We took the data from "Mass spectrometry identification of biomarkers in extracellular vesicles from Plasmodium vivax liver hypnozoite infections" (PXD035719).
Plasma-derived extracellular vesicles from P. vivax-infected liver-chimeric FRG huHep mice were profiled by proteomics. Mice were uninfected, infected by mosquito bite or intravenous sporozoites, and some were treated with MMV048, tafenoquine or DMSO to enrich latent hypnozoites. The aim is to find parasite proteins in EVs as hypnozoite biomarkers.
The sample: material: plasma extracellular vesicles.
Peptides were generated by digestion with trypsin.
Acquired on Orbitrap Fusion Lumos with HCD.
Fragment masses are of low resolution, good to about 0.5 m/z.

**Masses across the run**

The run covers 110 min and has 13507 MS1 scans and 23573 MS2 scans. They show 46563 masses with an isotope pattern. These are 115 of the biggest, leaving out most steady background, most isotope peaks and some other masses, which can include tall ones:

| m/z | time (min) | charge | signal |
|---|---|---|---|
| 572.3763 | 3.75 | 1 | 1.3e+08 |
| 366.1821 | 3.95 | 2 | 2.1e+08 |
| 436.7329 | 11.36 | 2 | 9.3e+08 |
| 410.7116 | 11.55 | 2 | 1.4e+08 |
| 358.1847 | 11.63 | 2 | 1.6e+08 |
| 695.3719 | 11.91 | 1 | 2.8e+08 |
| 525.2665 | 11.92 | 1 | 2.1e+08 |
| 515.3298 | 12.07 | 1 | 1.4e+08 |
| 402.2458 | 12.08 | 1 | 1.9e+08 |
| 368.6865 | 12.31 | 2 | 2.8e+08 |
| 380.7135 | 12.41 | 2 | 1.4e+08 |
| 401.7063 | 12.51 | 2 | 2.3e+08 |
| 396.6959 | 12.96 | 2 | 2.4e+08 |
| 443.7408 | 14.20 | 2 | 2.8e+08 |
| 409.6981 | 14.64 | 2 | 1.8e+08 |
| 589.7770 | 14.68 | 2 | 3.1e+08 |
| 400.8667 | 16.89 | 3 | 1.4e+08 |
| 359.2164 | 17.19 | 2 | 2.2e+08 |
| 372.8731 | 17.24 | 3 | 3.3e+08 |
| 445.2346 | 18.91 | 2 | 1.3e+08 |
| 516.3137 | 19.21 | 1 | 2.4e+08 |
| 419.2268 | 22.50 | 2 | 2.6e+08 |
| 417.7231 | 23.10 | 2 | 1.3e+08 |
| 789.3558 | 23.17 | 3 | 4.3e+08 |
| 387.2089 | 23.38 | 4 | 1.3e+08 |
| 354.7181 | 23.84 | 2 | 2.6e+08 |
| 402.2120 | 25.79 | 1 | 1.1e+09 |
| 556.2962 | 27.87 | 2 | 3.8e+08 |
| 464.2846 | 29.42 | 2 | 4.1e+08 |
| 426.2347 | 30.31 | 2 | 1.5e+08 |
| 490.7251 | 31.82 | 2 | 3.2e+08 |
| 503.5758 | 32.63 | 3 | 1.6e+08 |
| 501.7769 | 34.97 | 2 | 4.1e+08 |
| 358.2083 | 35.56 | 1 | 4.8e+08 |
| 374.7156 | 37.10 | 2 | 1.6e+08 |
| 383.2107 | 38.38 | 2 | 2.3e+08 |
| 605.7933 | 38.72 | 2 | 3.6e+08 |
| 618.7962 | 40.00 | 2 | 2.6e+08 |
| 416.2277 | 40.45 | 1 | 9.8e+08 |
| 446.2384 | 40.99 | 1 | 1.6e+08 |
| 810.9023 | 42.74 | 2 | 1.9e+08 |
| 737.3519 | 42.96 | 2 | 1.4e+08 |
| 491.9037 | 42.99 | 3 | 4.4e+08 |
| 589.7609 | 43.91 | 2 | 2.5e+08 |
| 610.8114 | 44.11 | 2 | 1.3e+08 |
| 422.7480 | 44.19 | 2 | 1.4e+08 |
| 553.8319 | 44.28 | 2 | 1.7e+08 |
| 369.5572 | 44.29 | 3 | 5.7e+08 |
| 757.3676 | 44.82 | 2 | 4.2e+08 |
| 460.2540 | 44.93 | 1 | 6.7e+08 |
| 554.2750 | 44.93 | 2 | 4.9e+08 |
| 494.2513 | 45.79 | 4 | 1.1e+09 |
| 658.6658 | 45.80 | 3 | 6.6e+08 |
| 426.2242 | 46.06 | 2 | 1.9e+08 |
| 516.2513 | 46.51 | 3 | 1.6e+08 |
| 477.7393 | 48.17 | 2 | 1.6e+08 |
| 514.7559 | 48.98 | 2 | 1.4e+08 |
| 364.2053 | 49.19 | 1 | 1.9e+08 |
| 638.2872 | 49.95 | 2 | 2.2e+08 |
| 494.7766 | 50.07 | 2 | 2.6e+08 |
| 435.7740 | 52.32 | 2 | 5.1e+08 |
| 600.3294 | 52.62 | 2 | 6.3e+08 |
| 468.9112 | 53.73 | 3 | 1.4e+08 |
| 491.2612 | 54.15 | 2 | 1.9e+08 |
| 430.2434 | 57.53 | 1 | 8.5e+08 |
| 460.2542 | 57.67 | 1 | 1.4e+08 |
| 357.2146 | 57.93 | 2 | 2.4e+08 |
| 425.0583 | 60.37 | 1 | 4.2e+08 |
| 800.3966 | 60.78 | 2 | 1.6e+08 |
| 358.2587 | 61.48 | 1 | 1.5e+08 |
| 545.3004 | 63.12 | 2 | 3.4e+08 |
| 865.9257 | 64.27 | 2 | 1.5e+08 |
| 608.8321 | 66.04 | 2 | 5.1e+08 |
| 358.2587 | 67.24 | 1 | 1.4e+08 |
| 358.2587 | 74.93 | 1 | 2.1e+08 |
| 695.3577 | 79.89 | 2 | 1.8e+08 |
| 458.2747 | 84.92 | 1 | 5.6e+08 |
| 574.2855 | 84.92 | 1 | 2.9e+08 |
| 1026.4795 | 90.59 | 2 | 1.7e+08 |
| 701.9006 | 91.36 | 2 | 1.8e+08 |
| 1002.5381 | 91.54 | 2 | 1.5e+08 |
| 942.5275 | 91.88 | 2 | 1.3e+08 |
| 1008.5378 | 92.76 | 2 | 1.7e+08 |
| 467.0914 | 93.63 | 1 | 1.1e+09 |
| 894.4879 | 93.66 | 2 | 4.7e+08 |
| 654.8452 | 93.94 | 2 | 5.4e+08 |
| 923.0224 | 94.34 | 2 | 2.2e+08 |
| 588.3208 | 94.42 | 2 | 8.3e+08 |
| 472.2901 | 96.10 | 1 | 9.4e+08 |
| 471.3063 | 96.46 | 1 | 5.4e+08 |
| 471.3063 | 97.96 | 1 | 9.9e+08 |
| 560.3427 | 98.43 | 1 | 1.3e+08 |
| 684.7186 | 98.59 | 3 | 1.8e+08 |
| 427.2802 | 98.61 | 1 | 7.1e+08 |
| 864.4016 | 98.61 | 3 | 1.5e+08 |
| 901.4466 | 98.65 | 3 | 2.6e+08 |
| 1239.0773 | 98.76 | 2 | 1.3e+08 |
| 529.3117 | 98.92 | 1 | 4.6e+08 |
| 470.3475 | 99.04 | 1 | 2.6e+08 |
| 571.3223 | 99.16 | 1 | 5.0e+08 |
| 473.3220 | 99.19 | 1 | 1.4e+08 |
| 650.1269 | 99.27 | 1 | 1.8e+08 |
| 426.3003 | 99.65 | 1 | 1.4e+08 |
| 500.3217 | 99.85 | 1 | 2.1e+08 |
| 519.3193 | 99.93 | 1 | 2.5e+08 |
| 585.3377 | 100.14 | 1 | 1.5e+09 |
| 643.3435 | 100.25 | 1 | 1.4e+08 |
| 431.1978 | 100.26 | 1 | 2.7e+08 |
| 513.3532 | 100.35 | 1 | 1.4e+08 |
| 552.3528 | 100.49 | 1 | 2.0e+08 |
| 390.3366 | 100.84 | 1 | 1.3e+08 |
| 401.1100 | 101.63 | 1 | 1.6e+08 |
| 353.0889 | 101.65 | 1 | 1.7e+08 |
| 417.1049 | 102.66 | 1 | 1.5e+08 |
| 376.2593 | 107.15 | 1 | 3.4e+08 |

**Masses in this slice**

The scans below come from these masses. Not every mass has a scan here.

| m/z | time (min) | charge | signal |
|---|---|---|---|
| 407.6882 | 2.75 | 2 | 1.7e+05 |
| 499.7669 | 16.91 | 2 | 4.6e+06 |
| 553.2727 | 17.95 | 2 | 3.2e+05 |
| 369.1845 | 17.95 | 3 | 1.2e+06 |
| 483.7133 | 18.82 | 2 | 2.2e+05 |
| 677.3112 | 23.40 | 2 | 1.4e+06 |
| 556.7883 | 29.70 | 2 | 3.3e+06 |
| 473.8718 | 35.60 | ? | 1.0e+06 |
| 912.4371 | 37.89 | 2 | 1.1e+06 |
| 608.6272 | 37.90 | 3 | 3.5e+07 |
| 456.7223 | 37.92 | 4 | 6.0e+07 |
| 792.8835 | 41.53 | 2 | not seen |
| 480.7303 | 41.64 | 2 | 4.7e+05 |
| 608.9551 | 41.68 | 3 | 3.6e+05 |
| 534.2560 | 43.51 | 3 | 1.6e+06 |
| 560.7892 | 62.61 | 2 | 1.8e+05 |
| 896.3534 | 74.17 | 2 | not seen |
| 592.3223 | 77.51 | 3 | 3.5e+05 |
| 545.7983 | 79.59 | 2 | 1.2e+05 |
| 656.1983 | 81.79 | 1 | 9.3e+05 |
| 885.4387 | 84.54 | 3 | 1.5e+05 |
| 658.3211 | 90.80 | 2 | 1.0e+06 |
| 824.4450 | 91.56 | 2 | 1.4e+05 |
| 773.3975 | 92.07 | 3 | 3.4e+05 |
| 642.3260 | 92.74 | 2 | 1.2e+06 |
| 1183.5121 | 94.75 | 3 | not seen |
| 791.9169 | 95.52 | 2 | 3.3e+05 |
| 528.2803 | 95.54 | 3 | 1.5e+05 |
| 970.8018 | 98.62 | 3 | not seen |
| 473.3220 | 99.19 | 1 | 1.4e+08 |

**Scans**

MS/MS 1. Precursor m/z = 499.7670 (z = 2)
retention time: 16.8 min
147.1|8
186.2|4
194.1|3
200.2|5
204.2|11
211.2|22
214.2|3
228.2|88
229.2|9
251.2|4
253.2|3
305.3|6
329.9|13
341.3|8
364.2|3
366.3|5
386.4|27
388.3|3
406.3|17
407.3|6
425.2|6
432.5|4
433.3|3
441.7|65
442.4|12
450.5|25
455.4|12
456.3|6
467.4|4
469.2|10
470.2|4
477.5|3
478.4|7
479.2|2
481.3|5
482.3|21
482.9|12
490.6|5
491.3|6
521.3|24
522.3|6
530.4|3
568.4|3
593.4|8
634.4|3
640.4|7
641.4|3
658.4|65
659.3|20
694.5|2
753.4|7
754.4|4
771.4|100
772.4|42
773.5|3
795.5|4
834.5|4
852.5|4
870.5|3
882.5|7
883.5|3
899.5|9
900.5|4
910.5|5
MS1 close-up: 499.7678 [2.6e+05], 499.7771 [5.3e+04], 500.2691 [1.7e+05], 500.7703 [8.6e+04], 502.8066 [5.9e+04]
Suggested sequence: VQIHDTTGK, probability 0.99
Annotation: 147.1 y1, 204.2 y2, 305.3 y3, 406.3 y4, 521.3 y5, 658.4 y6, 329.9 y6 2+, 771.4 y7, 386.4 y7 2+, 899.5 y8, 450.5 y8 2+, 228.2 b2, 341.3 b3, 478.4 b4, 593.4 b5, 694.5 b6, 795.5 b7, 852.5 b8, 186.2 y2-H2O, 388.3 y4-H2O, 640.4 y6-H2O, 753.4 y7-H2O, 882.5 y8-NH3, 211.2 b2-NH3, 834.5 b8-H2O, 200.2 a2, 407.3 y4 isotope, 479.2 b4 isotope, 522.3 y5 isotope, 659.3 y6 isotope, 772.4 y7 isotope, 883.5 y8-NH3 isotope, 900.5 y8 isotope

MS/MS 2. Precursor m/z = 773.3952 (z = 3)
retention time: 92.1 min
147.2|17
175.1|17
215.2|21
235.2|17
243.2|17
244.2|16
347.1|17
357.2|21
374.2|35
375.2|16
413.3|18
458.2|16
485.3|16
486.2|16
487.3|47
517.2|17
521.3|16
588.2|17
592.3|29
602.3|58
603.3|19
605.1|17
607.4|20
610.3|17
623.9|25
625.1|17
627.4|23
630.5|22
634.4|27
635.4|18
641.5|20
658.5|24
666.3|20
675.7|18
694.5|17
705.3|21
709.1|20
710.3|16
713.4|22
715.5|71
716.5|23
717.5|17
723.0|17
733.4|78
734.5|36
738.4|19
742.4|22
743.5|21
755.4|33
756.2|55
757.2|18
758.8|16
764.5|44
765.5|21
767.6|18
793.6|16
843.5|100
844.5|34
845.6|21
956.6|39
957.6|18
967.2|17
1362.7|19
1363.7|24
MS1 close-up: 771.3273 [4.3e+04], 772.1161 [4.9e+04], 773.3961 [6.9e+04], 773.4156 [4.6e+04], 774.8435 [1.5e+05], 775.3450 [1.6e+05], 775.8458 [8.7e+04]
Suggested sequence: PYILM[Oxidation]VPSNSDEIQLDIQAR, probability 0.90; or P[Oxidation]YILMVPSNSDEIQLDIQAR, probability 0.05
Same sequence; the site is what is uncertain.
Annotation, assuming the first: 175.1 y1, 602.3 y5, 715.5 y6, 843.5 y7, 956.6 y8, 634.4 b5, 733.4 b6, 1362.7 b12, 738.4 b13 2+, 357.2 y3-NH3 or b3-NH3, 374.2 y3 or b3, 487.3 y4 or b4, 793.6 y14 2+ or b14-H2O 2+, 767.6 parent-H2O 3+, 603.3 y5 isotope, 716.5 y6 isotope, 734.5 b6 isotope, 844.5 y7 isotope, 957.6 y8 isotope

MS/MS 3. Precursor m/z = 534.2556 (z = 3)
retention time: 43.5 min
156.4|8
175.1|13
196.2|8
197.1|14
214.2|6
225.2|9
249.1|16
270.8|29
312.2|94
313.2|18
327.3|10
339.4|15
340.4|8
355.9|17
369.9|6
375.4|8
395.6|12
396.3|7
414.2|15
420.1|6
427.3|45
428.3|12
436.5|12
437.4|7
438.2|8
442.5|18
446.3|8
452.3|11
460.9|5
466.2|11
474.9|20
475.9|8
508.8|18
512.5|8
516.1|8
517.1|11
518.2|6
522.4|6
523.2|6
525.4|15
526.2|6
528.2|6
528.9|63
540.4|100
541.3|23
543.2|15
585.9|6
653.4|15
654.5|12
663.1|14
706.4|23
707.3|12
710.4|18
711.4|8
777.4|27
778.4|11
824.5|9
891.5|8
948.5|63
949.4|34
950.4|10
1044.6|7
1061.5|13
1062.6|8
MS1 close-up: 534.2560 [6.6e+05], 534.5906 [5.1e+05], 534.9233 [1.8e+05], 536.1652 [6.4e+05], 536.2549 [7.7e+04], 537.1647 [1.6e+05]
Suggested sequence: M[Dioxidation]LHEYANGLLDHR, probability 0.85; or other, probability 0.15
Annotation: 175.1 y1, 312.2 y2, 427.3 y3, 214.2 y3 2+, 540.4 y4, 270.8 y4 2+, 653.4 y5, 327.3 y5 2+, 710.4 y6, 355.9 y6 2+, 824.5 y7, 663.1 y11 2+, 442.5 y11 3+, 414.2 b3, 543.2 b4, 706.4 b5, 777.4 b6, 891.5 b7, 446.3 b7 2+, 948.5 b8, 474.9 b8 2+, 1061.5 b9, 396.3 b3-H2O, 525.4 b4-H2O, 1044.6 b9-NH3, 249.1 a2, 428.3 y3 isotope, 526.2 b4-H2O isotope, 541.3 y4 isotope, 707.3 b5 isotope, 711.4 y6 isotope, 778.4 b6 isotope, 949.4 b8 isotope, 1062.6 b9 isotope

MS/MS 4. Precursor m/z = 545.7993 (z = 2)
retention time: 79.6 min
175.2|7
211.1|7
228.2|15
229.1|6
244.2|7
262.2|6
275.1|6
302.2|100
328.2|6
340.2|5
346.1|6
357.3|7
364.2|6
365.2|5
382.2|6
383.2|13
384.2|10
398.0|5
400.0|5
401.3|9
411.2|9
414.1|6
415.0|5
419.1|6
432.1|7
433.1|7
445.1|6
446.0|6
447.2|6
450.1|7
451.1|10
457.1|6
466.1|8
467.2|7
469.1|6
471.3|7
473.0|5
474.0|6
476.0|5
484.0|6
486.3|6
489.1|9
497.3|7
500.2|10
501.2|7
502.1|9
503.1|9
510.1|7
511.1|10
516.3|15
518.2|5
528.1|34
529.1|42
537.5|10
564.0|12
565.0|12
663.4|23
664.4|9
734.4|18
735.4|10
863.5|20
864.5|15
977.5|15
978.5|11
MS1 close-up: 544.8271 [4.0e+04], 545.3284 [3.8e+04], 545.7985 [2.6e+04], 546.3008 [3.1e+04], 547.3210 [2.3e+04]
Suggested sequence: INEAFDLLR, probability 0.98
Annotation: 175.2 y1, 401.3 y3, 516.3 y4, 663.4 y5, 734.4 y6, 863.5 y7, 977.5 y8, 228.2 b2, 357.3 b3, 383.2 y3-H2O, 211.1 b2-NH3, 340.2 b3-NH3, 411.2 b4-NH3, 664.4 y5 isotope, 735.4 y6 isotope, 978.5 y8 isotope

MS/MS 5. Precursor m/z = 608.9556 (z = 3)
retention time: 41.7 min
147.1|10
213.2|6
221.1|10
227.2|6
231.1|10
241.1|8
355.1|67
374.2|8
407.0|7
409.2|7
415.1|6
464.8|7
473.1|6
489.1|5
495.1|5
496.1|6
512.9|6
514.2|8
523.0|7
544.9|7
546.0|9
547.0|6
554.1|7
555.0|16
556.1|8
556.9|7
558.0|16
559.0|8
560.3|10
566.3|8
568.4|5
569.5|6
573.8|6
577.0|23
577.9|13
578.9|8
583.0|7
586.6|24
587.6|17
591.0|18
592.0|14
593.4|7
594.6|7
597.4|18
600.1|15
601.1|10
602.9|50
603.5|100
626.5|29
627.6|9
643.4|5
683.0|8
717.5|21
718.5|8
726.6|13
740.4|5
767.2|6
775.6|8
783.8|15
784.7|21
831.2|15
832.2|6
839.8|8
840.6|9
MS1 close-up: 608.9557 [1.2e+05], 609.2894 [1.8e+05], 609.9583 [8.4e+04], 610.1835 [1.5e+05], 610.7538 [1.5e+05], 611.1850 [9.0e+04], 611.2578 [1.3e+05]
Suggested sequence: EEDSLHWQ[Deamidated]RPGDVQK, probability 0.75; or EEDSLHWQRPGDVQ[Deamidated]K, probability 0.20
Same sequence; the site is what is uncertain.
Annotation, assuming the first: 147.1 y1, 643.4 y6, 464.8 y8 2+, 558.0 y9 2+, 626.5 y10 2+, 683.0 y11 2+, 783.8 y13 2+, 566.3 y14 3+, 241.1 b2-H2O, 231.1 a2 or b4 2+, 717.5 b12-H2O 2+ or y12-H2O 2+, 726.6 y12 2+ or b12 2+, 602.9 parent-H2O 3+

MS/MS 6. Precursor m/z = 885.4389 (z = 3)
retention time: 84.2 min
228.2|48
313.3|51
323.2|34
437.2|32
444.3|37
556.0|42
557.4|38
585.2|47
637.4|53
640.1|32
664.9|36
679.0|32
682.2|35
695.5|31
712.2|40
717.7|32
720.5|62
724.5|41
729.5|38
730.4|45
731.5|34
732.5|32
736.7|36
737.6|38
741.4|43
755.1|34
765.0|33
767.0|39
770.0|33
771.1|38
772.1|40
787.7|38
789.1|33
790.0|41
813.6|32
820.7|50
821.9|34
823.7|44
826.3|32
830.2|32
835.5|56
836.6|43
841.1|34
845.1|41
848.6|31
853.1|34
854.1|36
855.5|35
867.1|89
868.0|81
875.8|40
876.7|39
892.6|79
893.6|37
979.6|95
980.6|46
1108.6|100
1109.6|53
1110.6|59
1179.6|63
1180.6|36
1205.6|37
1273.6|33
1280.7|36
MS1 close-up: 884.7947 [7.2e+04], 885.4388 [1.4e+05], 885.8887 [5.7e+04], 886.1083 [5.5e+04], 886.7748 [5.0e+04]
Suggested sequence: VQEM[Oxidation]IIHDQYTTAESGYDIALLK, probability 0.99
Annotation: 444.3 y4, 557.4 y5, 835.5 y7, 892.6 y8, 979.6 y9, 1108.6 y10, 1179.6 y11, 1280.7 y12, 228.2 b2, 730.4 b6, 1110.6 b9, 556.0 b9 2+, 1273.6 b10, 637.4 b10 2+, 893.6 y8 isotope, 980.6 y9 isotope, 1109.6 y10 isotope, 1180.6 y11 isotope

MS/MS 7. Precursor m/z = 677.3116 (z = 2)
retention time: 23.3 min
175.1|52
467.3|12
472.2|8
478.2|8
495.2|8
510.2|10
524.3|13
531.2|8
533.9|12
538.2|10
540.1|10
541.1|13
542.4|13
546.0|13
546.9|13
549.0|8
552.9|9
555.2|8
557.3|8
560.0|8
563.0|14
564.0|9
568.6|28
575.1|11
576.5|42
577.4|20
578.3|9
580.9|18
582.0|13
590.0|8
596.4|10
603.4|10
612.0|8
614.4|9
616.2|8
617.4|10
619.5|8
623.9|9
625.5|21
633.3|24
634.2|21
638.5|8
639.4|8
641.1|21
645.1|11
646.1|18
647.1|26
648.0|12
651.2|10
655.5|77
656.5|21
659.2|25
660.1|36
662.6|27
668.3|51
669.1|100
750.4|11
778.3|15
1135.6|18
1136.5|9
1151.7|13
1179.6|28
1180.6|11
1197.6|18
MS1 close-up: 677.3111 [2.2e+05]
Suggested sequence: SNPTLNEYHTR with a sodium ion in place of a proton (+21.982 Da); the site is not settled, probability 0.80; or other, probability 0.20
Annotation: 175.1 y1, 576.5 y4, 478.2 y7 2+, 778.3 b7, 1179.6 b10, 1135.6 y9-NH3, 668.3 parent-H2O 2+, 577.4 y4 isotope, 1136.5 y9-NH3 isotope, 1180.6 b10 isotope

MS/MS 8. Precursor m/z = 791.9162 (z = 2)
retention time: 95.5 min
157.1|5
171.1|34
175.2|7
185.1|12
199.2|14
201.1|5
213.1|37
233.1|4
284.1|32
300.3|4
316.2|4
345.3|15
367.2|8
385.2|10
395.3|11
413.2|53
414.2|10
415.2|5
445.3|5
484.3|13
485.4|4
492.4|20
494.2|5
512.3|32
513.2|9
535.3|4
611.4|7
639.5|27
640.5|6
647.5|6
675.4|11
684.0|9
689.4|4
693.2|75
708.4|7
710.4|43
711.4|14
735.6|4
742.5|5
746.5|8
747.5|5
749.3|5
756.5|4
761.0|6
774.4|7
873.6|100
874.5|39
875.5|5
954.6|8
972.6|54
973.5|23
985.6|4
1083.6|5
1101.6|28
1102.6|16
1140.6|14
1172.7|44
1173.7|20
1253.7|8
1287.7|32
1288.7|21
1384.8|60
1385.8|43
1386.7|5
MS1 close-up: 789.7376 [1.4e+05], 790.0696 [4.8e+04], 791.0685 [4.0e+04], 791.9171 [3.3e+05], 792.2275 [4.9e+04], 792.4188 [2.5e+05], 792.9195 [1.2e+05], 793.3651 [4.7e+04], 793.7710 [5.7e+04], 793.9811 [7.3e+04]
Suggested sequence: VVPDAEVYAFFGLR, probability 0.99
Annotation: 175.2 y1, 345.3 y3, 492.4 y4, 639.5 y5, 873.6 y7, 972.6 y8, 1101.6 y9, 1172.7 y10, 1287.7 y11, 1384.8 y12, 693.2 y12 2+, 742.5 y13 2+, 199.2 b2, 611.4 b6, 157.1 y1-H2O, 954.6 y8-H2O, 1083.6 y9-H2O, 684.0 y12-H2O 2+, 171.1 a2, 710.4 y6 or b7, 640.5 y5 isotope, 874.5 y7 isotope, 973.5 y8 isotope, 1102.6 y9 isotope, 1173.7 y10 isotope, 1288.7 y11 isotope, 1385.8 y12 isotope

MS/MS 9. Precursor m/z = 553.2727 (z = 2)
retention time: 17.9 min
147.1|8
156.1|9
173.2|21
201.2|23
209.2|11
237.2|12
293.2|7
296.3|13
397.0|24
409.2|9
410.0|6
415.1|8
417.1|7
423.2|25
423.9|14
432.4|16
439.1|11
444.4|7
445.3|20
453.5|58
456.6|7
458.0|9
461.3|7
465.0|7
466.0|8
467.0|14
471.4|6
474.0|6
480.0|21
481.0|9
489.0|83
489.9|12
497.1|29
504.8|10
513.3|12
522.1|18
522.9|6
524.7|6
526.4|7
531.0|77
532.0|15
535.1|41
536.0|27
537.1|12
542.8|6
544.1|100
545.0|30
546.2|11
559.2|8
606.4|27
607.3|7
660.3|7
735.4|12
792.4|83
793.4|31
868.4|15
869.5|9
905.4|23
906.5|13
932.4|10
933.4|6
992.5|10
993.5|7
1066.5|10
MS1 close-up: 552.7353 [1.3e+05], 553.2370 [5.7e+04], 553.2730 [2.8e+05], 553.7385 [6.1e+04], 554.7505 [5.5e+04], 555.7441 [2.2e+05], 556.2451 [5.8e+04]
Suggested sequence: LSIGEGQQHH, probability 0.99
Annotation: 156.1 y1, 293.2 y2, 606.4 y5, 735.4 y6, 792.4 y7, 397.0 y7 2+, 905.4 y8, 453.5 y8 2+, 992.5 y9, 497.1 y9 2+, 201.2 b2, 444.4 y8-H2O 2+, 296.3 b3-H2O, 932.4 b9-H2O, 173.2 a2, 544.1 parent-H2O 2+, 607.3 y5 isotope, 793.4 y7 isotope, 906.5 y8 isotope, 993.5 y9 isotope

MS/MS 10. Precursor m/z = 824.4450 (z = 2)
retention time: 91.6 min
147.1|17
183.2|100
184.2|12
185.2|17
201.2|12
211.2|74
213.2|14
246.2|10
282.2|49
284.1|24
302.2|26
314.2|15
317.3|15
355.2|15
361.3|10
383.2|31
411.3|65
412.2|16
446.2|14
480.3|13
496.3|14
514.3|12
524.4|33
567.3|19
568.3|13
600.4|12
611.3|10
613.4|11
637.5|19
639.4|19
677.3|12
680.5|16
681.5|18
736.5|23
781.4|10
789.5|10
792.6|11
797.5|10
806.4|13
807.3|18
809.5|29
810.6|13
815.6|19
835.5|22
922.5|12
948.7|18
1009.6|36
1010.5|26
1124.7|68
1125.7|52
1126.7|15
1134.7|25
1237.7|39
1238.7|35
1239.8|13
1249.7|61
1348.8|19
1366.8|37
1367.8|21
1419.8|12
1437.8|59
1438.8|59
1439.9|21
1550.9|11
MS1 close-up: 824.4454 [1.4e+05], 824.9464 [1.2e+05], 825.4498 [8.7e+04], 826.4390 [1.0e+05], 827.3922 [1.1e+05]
Suggested sequence: PLAEIDSIELSYGIK, probability 0.99
Annotation: 147.1 y1, 317.3 y3, 480.3 y4, 567.3 y5, 680.5 y6, 809.5 y7, 922.5 y8, 1009.6 y9, 1124.7 y10, 1237.7 y11, 1366.8 y12, 1437.8 y13, 1550.9 y14, 211.2 b2, 282.2 b3, 411.3 b4, 524.4 b5, 639.4 b6, 1348.8 y12-H2O, 1419.8 y13-H2O, 183.2 a2, 383.2 a4, 611.3 a6, 496.3 a5 or y9-H2O 2+, 815.6 parent-H2O 2+, 412.2 b4 isotope, 810.6 y7 isotope, 1010.5 y9 isotope, 1125.7 y10 isotope, 1238.7 y11 isotope, 1367.8 y12 isotope, 1438.8 y13 isotope

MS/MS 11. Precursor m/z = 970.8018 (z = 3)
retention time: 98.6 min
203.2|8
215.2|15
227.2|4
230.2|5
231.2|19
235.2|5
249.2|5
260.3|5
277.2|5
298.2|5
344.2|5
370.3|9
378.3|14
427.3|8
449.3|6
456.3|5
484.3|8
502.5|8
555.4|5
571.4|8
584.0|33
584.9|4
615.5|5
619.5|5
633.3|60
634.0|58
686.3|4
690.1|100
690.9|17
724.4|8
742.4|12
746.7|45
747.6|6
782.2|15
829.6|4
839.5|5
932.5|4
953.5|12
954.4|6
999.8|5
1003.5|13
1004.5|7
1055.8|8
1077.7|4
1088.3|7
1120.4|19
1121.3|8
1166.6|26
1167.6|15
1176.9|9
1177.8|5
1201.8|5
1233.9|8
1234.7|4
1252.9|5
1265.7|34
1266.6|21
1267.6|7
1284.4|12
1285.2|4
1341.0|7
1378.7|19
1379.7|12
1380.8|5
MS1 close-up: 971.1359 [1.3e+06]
Suggested sequence: TELTNIELLDDFDEYTM[Oxidation]TIQQVIK with a sodium ion in place of a proton (+21.982 Da); the site is not settled, probability 0.40; or other, probability 0.60
Annotation: 260.3 y2, 615.5 y5, 829.6 y7, 1077.7 y9, 1055.8 y17 2+, 1120.4 y18 2+, 1176.9 y19 2+, 1233.9 y20 2+, 1284.4 y21 2+, 1341.0 y22 2+, 231.2 b2, 344.2 b3, 427.3 b4-H2O, 203.2 a2

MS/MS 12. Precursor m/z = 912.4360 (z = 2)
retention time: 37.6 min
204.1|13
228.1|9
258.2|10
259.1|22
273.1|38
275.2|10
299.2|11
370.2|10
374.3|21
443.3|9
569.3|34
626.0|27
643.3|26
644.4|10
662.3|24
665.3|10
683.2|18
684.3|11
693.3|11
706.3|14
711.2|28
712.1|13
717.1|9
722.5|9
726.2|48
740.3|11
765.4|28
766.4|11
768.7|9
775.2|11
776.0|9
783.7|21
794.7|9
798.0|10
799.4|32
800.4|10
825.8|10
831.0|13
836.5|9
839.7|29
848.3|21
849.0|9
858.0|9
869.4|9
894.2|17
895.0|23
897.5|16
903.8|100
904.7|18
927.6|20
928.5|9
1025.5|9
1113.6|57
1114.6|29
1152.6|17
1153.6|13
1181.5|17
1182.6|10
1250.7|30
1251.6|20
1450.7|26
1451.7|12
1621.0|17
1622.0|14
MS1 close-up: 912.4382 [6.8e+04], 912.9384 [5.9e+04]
Suggested sequence: EEDSLHWQRPGDVQK, probability 0.99
Annotation: 275.2 y2, 374.3 y3, 643.3 y6, 799.4 y7, 927.6 y8, 1113.6 y9, 1250.7 y10, 626.0 y10 2+, 726.2 y12 2+, 259.1 b2, 711.2 b6, 897.5 b7, 1025.5 b8, 1181.5 b9, 258.2 y2-NH3, 443.3 b4-H2O, 693.3 b6-H2O, 869.4 a7, 1450.7 b12 or y12, 903.8 parent-H2O 2+, 644.4 y6 isotope, 712.1 b6 isotope, 800.4 y7 isotope, 928.5 y8 isotope, 1114.6 y9 isotope, 1182.6 b9 isotope, 1251.6 y10 isotope

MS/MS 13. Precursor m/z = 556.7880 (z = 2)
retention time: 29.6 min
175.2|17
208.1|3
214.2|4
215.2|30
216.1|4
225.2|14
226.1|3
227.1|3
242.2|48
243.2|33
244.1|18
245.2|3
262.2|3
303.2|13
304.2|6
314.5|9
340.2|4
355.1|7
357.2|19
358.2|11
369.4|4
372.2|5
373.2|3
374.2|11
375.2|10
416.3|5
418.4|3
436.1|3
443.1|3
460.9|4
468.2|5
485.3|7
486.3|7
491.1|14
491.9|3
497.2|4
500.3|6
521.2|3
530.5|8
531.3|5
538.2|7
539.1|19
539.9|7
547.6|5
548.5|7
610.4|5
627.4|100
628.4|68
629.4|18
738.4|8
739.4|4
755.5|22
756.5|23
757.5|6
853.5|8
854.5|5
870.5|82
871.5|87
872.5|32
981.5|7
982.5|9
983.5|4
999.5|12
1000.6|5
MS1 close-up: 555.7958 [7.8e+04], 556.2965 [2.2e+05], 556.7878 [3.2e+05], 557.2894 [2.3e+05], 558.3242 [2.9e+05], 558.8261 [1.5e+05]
Suggested sequence: LQDQPN[Deamidated]IQR, probability 0.70; or LQDQ[Deamidated]PNIQR, probability 0.20; or LQDQPNIQ[Deamidated]R, probability 0.05
Same sequence; the site is what is uncertain.
Annotation, assuming the first: 175.2 y1, 303.2 y2, 416.3 y3, 628.4 y5, 756.5 y6, 871.5 y7, 999.5 y8, 500.3 y8 2+, 242.2 b2, 357.2 b3, 485.3 b4, 610.4 y5-H2O, 738.4 y6-H2O, 853.5 y7-H2O, 981.5 y8-H2O, 982.5 y8-NH3, 225.2 b2-NH3, 340.2 b3-NH3, 468.2 b4-NH3, 214.2 a2, 629.4 y5 isotope, 757.5 y6 isotope, 872.5 y7 isotope, 983.5 y8-NH3 isotope, 1000.6 y8 isotope

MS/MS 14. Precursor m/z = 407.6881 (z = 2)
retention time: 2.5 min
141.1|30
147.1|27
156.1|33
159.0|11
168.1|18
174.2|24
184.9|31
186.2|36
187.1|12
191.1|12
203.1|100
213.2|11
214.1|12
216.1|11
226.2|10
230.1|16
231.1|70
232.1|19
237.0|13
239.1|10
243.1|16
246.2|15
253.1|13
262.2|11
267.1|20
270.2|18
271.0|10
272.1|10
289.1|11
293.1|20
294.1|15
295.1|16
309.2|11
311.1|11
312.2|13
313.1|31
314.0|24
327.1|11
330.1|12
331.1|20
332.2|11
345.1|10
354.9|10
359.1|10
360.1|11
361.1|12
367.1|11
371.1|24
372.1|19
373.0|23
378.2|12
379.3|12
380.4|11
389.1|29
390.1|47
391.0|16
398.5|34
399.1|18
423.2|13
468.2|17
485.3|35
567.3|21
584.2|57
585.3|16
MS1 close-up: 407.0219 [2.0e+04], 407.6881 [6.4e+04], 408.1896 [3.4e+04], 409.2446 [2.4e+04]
Suggested sequence: TEVNTNH, probability 0.98
Annotation: 156.1 y1, 270.2 y2, 371.1 y3, 485.3 y4, 584.2 y5, 231.1 b2, 253.1 y2-NH3, 468.2 y4-NH3, 567.3 y5-NH3, 213.2 b2-H2O, 312.2 b3-H2O, 203.1 a2, 398.5 parent-H2O 2+, 585.3 y5 isotope

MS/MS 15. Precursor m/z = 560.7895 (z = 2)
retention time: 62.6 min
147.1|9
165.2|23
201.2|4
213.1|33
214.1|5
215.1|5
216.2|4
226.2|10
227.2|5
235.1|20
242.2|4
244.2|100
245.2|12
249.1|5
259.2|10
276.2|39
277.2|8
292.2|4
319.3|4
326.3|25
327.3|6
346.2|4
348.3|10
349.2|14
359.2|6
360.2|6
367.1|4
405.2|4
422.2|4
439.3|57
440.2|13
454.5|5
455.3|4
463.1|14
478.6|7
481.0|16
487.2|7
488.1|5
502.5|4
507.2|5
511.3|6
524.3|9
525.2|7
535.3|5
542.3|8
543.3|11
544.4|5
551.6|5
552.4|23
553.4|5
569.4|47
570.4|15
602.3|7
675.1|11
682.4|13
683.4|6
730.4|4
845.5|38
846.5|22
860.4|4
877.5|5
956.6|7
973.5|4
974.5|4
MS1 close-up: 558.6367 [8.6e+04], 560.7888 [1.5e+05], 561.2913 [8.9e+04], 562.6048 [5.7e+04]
Suggested sequence: FQM[Dioxidation]IPLDPK, probability 0.90
Annotation: 147.1 y1, 244.2 y2, 359.2 y3, 569.4 y5, 682.4 y6, 845.5 y7, 973.5 y8, 276.2 b2, 439.3 b3, 877.5 b7, 974.5 b8, 226.2 y2-H2O, 259.2 b2-NH3, 422.2 b3-NH3, 535.3 b4-NH3, 860.4 b7-NH3, 524.3 a4, 440.2 b3 isotope, 570.4 y5 isotope, 683.4 y6 isotope, 846.5 y7 isotope

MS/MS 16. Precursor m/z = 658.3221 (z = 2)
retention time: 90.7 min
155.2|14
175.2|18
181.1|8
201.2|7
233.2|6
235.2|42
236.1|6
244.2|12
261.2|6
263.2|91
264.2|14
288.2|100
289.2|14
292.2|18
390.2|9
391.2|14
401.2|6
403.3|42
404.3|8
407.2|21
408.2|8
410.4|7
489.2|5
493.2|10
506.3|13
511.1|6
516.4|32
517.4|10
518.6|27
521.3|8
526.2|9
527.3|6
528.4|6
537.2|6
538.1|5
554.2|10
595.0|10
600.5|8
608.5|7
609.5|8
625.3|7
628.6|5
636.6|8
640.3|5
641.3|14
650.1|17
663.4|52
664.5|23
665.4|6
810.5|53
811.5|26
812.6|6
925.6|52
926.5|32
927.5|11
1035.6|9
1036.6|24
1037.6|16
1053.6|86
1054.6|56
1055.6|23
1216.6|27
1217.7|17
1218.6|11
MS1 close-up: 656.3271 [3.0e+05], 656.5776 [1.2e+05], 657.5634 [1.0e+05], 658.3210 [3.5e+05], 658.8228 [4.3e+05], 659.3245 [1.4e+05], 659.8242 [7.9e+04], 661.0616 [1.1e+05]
Suggested sequence: VM[Dioxidation]QDFFIDLR, probability 0.90
Annotation: 175.2 y1, 288.2 y2, 403.3 y3, 516.4 y4, 663.4 y5, 810.5 y6, 925.6 y7, 1053.6 y8, 1216.6 y9, 263.2 b2, 391.2 b3, 506.3 b4, 1035.6 y8-H2O, 1036.6 y8-NH3, 489.2 b4-NH3, 235.2 a2, 625.3 a5, 404.3 y3 isotope, 517.4 y4 isotope, 664.5 y5 isotope, 811.5 y6 isotope, 926.5 y7 isotope, 1037.6 y8-NH3 isotope, 1054.6 y8 isotope, 1217.7 y9 isotope

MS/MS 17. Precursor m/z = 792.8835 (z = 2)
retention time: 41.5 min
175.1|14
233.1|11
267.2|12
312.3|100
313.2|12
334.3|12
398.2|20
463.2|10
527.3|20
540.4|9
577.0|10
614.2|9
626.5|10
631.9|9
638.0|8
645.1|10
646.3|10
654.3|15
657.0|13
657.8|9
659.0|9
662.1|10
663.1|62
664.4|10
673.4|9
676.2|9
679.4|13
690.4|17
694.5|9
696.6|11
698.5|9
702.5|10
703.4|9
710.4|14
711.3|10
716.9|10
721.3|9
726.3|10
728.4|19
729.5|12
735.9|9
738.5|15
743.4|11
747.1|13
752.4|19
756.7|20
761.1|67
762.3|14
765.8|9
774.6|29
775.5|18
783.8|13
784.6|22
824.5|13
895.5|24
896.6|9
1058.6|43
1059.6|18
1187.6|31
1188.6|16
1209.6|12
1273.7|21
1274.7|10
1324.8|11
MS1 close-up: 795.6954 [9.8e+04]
Relative to scan 3, the neutral mass is about 15.99 Da lighter. Shared peaks include scan 3's y1, y2, y4, y6, y7 and y11 2+. Shifted by that mass: that scan's b3 to 398.2, b4 to 527.3, b5 to 690.4.
Suggested sequence: M[Oxidation]LHEYANGLLDHR, probability 0.99
Annotation: 175.1 y1, 312.3 y2, 540.4 y4, 710.4 y6, 824.5 y7, 895.5 y8, 1058.6 y9, 1187.6 y10, 1324.8 y11, 663.1 y11 2+, 398.2 b3, 527.3 b4, 690.4 b5, 1273.7 b11, 743.4 b6-H2O, 233.1 a2, 783.8 parent-H2O 2+, 896.6 y8 isotope, 1059.6 y9 isotope, 1188.6 y10 isotope, 1274.7 b11 isotope

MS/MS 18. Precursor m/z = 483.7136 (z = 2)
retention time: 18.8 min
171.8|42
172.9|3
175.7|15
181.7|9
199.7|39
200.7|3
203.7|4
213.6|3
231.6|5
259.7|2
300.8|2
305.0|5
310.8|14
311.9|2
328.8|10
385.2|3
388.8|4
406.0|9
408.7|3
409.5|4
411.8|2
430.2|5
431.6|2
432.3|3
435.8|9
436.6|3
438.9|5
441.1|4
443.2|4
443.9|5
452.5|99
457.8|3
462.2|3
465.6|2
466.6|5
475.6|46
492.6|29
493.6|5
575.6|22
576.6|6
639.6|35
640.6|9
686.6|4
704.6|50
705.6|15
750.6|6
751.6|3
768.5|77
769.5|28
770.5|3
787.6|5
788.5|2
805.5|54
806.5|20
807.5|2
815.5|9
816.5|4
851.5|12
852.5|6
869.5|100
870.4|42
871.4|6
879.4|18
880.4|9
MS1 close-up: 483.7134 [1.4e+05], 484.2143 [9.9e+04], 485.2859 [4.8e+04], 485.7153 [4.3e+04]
Suggested sequence: PTEM[Oxidation]STER, probability 0.90
Annotation: 492.6 y4, 639.6 y5, 768.5 y6, 869.5 y7, 750.6 y6-H2O, 851.5 y7-H2O, 493.6 y4 isotope, 640.6 y5 isotope, 769.5 y6 isotope, 852.5 y7-H2O isotope, 870.4 y7 isotope

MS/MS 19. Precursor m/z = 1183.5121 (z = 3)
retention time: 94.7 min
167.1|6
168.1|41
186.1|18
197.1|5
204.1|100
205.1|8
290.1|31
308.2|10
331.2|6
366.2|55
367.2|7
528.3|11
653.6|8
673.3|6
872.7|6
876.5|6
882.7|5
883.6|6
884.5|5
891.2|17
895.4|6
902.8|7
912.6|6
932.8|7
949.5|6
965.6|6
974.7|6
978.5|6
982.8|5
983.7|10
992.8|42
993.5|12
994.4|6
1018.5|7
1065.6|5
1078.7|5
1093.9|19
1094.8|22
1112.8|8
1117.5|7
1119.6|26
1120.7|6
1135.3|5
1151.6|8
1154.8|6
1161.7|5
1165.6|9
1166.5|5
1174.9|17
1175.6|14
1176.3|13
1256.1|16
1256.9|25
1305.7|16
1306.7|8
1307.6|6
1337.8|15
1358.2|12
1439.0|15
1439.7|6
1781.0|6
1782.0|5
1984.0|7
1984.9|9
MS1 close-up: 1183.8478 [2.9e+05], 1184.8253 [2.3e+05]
Suggested sequence: unassigned

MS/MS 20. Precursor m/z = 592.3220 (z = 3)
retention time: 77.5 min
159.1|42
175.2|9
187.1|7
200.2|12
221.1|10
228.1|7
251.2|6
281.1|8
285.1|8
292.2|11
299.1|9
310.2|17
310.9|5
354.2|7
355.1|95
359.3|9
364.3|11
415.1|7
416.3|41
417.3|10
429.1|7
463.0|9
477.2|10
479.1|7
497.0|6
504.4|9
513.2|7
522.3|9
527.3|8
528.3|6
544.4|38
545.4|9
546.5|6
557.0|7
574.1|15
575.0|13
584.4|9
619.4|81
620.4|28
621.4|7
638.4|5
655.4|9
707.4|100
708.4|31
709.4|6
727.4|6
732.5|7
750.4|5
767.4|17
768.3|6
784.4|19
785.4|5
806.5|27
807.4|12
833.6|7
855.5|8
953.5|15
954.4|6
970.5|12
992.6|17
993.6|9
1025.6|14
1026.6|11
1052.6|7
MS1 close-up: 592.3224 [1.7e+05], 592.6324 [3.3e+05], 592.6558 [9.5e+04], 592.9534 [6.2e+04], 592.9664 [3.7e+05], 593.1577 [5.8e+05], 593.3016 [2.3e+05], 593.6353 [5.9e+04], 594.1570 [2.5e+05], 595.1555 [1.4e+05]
Suggested sequence: IHLISM[Dioxidation]QSTIPYALR, probability 0.90
Annotation: 175.2 y1, 359.3 y3, 619.4 y5, 310.2 y5 2+, 732.5 y6, 833.6 y7, 251.2 b2, 364.3 b3, 477.2 b4, 727.4 b6, 855.5 b7, 504.4 y4-H2O, 463.0 b8-H2O 2+, 1025.6 b9-H2O, 522.3 y4 or b9 2+, 620.4 y5 isotope, 1026.6 b9-H2O isotope

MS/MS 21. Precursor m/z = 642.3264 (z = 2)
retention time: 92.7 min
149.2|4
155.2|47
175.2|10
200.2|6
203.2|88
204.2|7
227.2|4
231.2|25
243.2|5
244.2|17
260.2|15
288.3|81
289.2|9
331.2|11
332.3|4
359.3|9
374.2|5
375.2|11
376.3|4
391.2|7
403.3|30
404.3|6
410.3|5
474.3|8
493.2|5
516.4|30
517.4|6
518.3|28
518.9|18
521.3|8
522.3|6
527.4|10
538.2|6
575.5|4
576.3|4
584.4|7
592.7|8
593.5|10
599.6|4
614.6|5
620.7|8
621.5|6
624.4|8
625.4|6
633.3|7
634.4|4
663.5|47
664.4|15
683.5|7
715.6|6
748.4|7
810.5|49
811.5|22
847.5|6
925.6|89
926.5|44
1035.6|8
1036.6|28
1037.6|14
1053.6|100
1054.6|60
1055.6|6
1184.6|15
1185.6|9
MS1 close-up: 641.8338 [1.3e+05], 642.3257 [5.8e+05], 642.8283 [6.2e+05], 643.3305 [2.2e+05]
Relative to scan 16, this peptide measures about 31.99 Da lighter. Shared peaks include scan 16's y1, y2, y3, y4, y5, y6, y7 and y8. Shifted by that mass: scan 16's b2 to 231.2, b3 to 359.3, b4 to 474.3, y9 to 1184.6.
Suggested sequence: VMQDFFIDLR, probability 0.99
Annotation: 175.2 y1, 288.3 y2, 403.3 y3, 516.4 y4, 663.5 y5, 810.5 y6, 925.6 y7, 1053.6 y8, 527.4 y8 2+, 1184.6 y9, 231.2 b2, 359.3 b3, 474.3 b4, 1035.6 y8-H2O, 1036.6 y8-NH3, 518.3 y8-H2O 2+, 203.2 a2, 331.2 a3, 404.3 y3 isotope, 517.4 y4 isotope, 664.4 y5 isotope, 811.5 y6 isotope, 926.5 y7 isotope, 1037.6 y8-NH3 isotope, 1054.6 y8 isotope, 1185.6 y9 isotope

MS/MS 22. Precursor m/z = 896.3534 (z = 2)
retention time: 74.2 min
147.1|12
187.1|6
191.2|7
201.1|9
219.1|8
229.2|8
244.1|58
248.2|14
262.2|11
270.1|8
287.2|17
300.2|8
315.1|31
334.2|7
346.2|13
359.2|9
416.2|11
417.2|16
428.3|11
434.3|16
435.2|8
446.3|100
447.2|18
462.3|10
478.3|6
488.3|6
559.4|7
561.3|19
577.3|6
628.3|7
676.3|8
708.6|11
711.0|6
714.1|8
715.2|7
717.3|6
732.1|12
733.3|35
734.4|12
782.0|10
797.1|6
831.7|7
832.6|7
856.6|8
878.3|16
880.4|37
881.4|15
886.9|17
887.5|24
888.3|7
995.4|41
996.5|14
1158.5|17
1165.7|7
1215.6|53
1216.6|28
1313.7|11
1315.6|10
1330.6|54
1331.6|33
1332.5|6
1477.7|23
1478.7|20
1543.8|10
Suggested sequence: AGDAFDGYDFGDDPSDK, probability 0.99
Annotation: 147.1 y1, 262.2 y2, 446.3 y4, 561.3 y5, 676.3 y6, 733.3 y7, 880.4 y8, 995.4 y9, 1158.5 y10, 1215.6 y11, 1330.6 y12, 1477.7 y13, 832.6 y15 2+, 244.1 b3, 315.1 b4, 462.3 b5, 577.3 b6, 428.3 y4-H2O, 559.4 b6-H2O, 287.2 a4, 434.3 a5, 887.5 parent-H2O 2+, 447.2 y4 isotope, 734.4 y7 isotope, 881.4 y8 isotope, 996.5 y9 isotope, 1216.6 y11 isotope, 1331.6 y12 isotope, 1478.7 y13 isotope

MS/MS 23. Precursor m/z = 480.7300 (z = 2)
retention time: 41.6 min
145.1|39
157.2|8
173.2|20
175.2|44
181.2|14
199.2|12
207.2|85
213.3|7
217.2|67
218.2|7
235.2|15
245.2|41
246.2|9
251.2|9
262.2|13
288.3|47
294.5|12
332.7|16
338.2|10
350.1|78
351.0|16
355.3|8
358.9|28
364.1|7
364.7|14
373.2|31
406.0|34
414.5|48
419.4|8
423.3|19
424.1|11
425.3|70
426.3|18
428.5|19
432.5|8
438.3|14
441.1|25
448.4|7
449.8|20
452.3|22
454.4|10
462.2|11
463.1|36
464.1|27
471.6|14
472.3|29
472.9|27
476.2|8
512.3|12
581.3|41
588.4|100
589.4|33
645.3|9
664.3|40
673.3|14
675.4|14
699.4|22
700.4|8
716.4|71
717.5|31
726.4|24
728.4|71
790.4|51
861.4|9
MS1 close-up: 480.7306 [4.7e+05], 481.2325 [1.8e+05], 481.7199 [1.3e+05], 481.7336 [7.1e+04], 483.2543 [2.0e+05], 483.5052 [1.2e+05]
Suggested sequence: DEQYHIR, probability 0.99
Annotation: 175.2 y1, 288.3 y2, 425.3 y3, 588.4 y4, 716.4 y5, 358.9 y5 2+, 423.3 y6 2+, 245.2 b2, 373.2 b3, 673.3 b5, 157.2 y1-H2O, 699.4 y5-NH3, 355.3 b3-H2O, 217.2 a2, 645.3 a5, 471.6 parent-H2O 2+, 426.3 y3 isotope, 589.4 y4 isotope, 700.4 y5-NH3 isotope, 717.5 y5 isotope

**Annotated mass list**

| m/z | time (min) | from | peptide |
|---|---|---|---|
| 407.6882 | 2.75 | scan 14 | TEVNTNH |
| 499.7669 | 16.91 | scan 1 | VQIHDTTGK |
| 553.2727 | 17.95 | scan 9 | LSIGEGQQHH |
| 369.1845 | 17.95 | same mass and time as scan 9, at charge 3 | LSIGEGQQHH |
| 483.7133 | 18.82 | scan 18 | PTEM[Oxidation]STER |
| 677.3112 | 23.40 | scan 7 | SNPTLNEYHTR + a sodium ion in place of a proton (+21.982 Da) (site open) (uncertain) |
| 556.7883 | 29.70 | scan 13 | LQDQPN[Deamidated]IQR (site uncertain) |
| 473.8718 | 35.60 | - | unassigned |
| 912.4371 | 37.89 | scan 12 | EEDSLHWQRPGDVQK |
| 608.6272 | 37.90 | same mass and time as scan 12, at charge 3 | EEDSLHWQRPGDVQK |
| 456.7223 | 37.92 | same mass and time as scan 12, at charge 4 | EEDSLHWQRPGDVQK |
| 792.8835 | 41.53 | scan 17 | M[Oxidation]LHEYANGLLDHR |
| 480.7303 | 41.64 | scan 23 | DEQYHIR |
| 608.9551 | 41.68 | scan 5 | EEDSLHWQ[Deamidated]RPGDVQK (site uncertain) |
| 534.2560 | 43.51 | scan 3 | M[Dioxidation]LHEYANGLLDHR |
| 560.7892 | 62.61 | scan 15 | FQM[Dioxidation]IPLDPK |
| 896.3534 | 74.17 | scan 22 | AGDAFDGYDFGDDPSDK |
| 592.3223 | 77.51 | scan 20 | IHLISM[Dioxidation]QSTIPYALR |
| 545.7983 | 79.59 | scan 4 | INEAFDLLR |
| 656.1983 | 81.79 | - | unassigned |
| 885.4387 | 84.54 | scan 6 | VQEM[Oxidation]IIHDQYTTAESGYDIALLK |
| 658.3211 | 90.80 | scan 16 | VM[Dioxidation]QDFFIDLR |
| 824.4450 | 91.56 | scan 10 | PLAEIDSIELSYGIK |
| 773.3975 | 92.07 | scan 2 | PYILM[Oxidation]VPSNSDEIQLDIQAR (site uncertain) |
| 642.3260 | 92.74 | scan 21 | VMQDFFIDLR |
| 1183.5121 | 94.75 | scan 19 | unassigned |
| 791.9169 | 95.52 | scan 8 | VVPDAEVYAFFGLR |
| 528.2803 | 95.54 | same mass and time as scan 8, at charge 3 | VVPDAEVYAFFGLR |
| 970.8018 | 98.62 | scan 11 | TELTNIELLDDFDEYTM[Oxidation]TIQQVIK + a sodium ion in place of a proton (+21.982 Da) (site open) (only a guess) |
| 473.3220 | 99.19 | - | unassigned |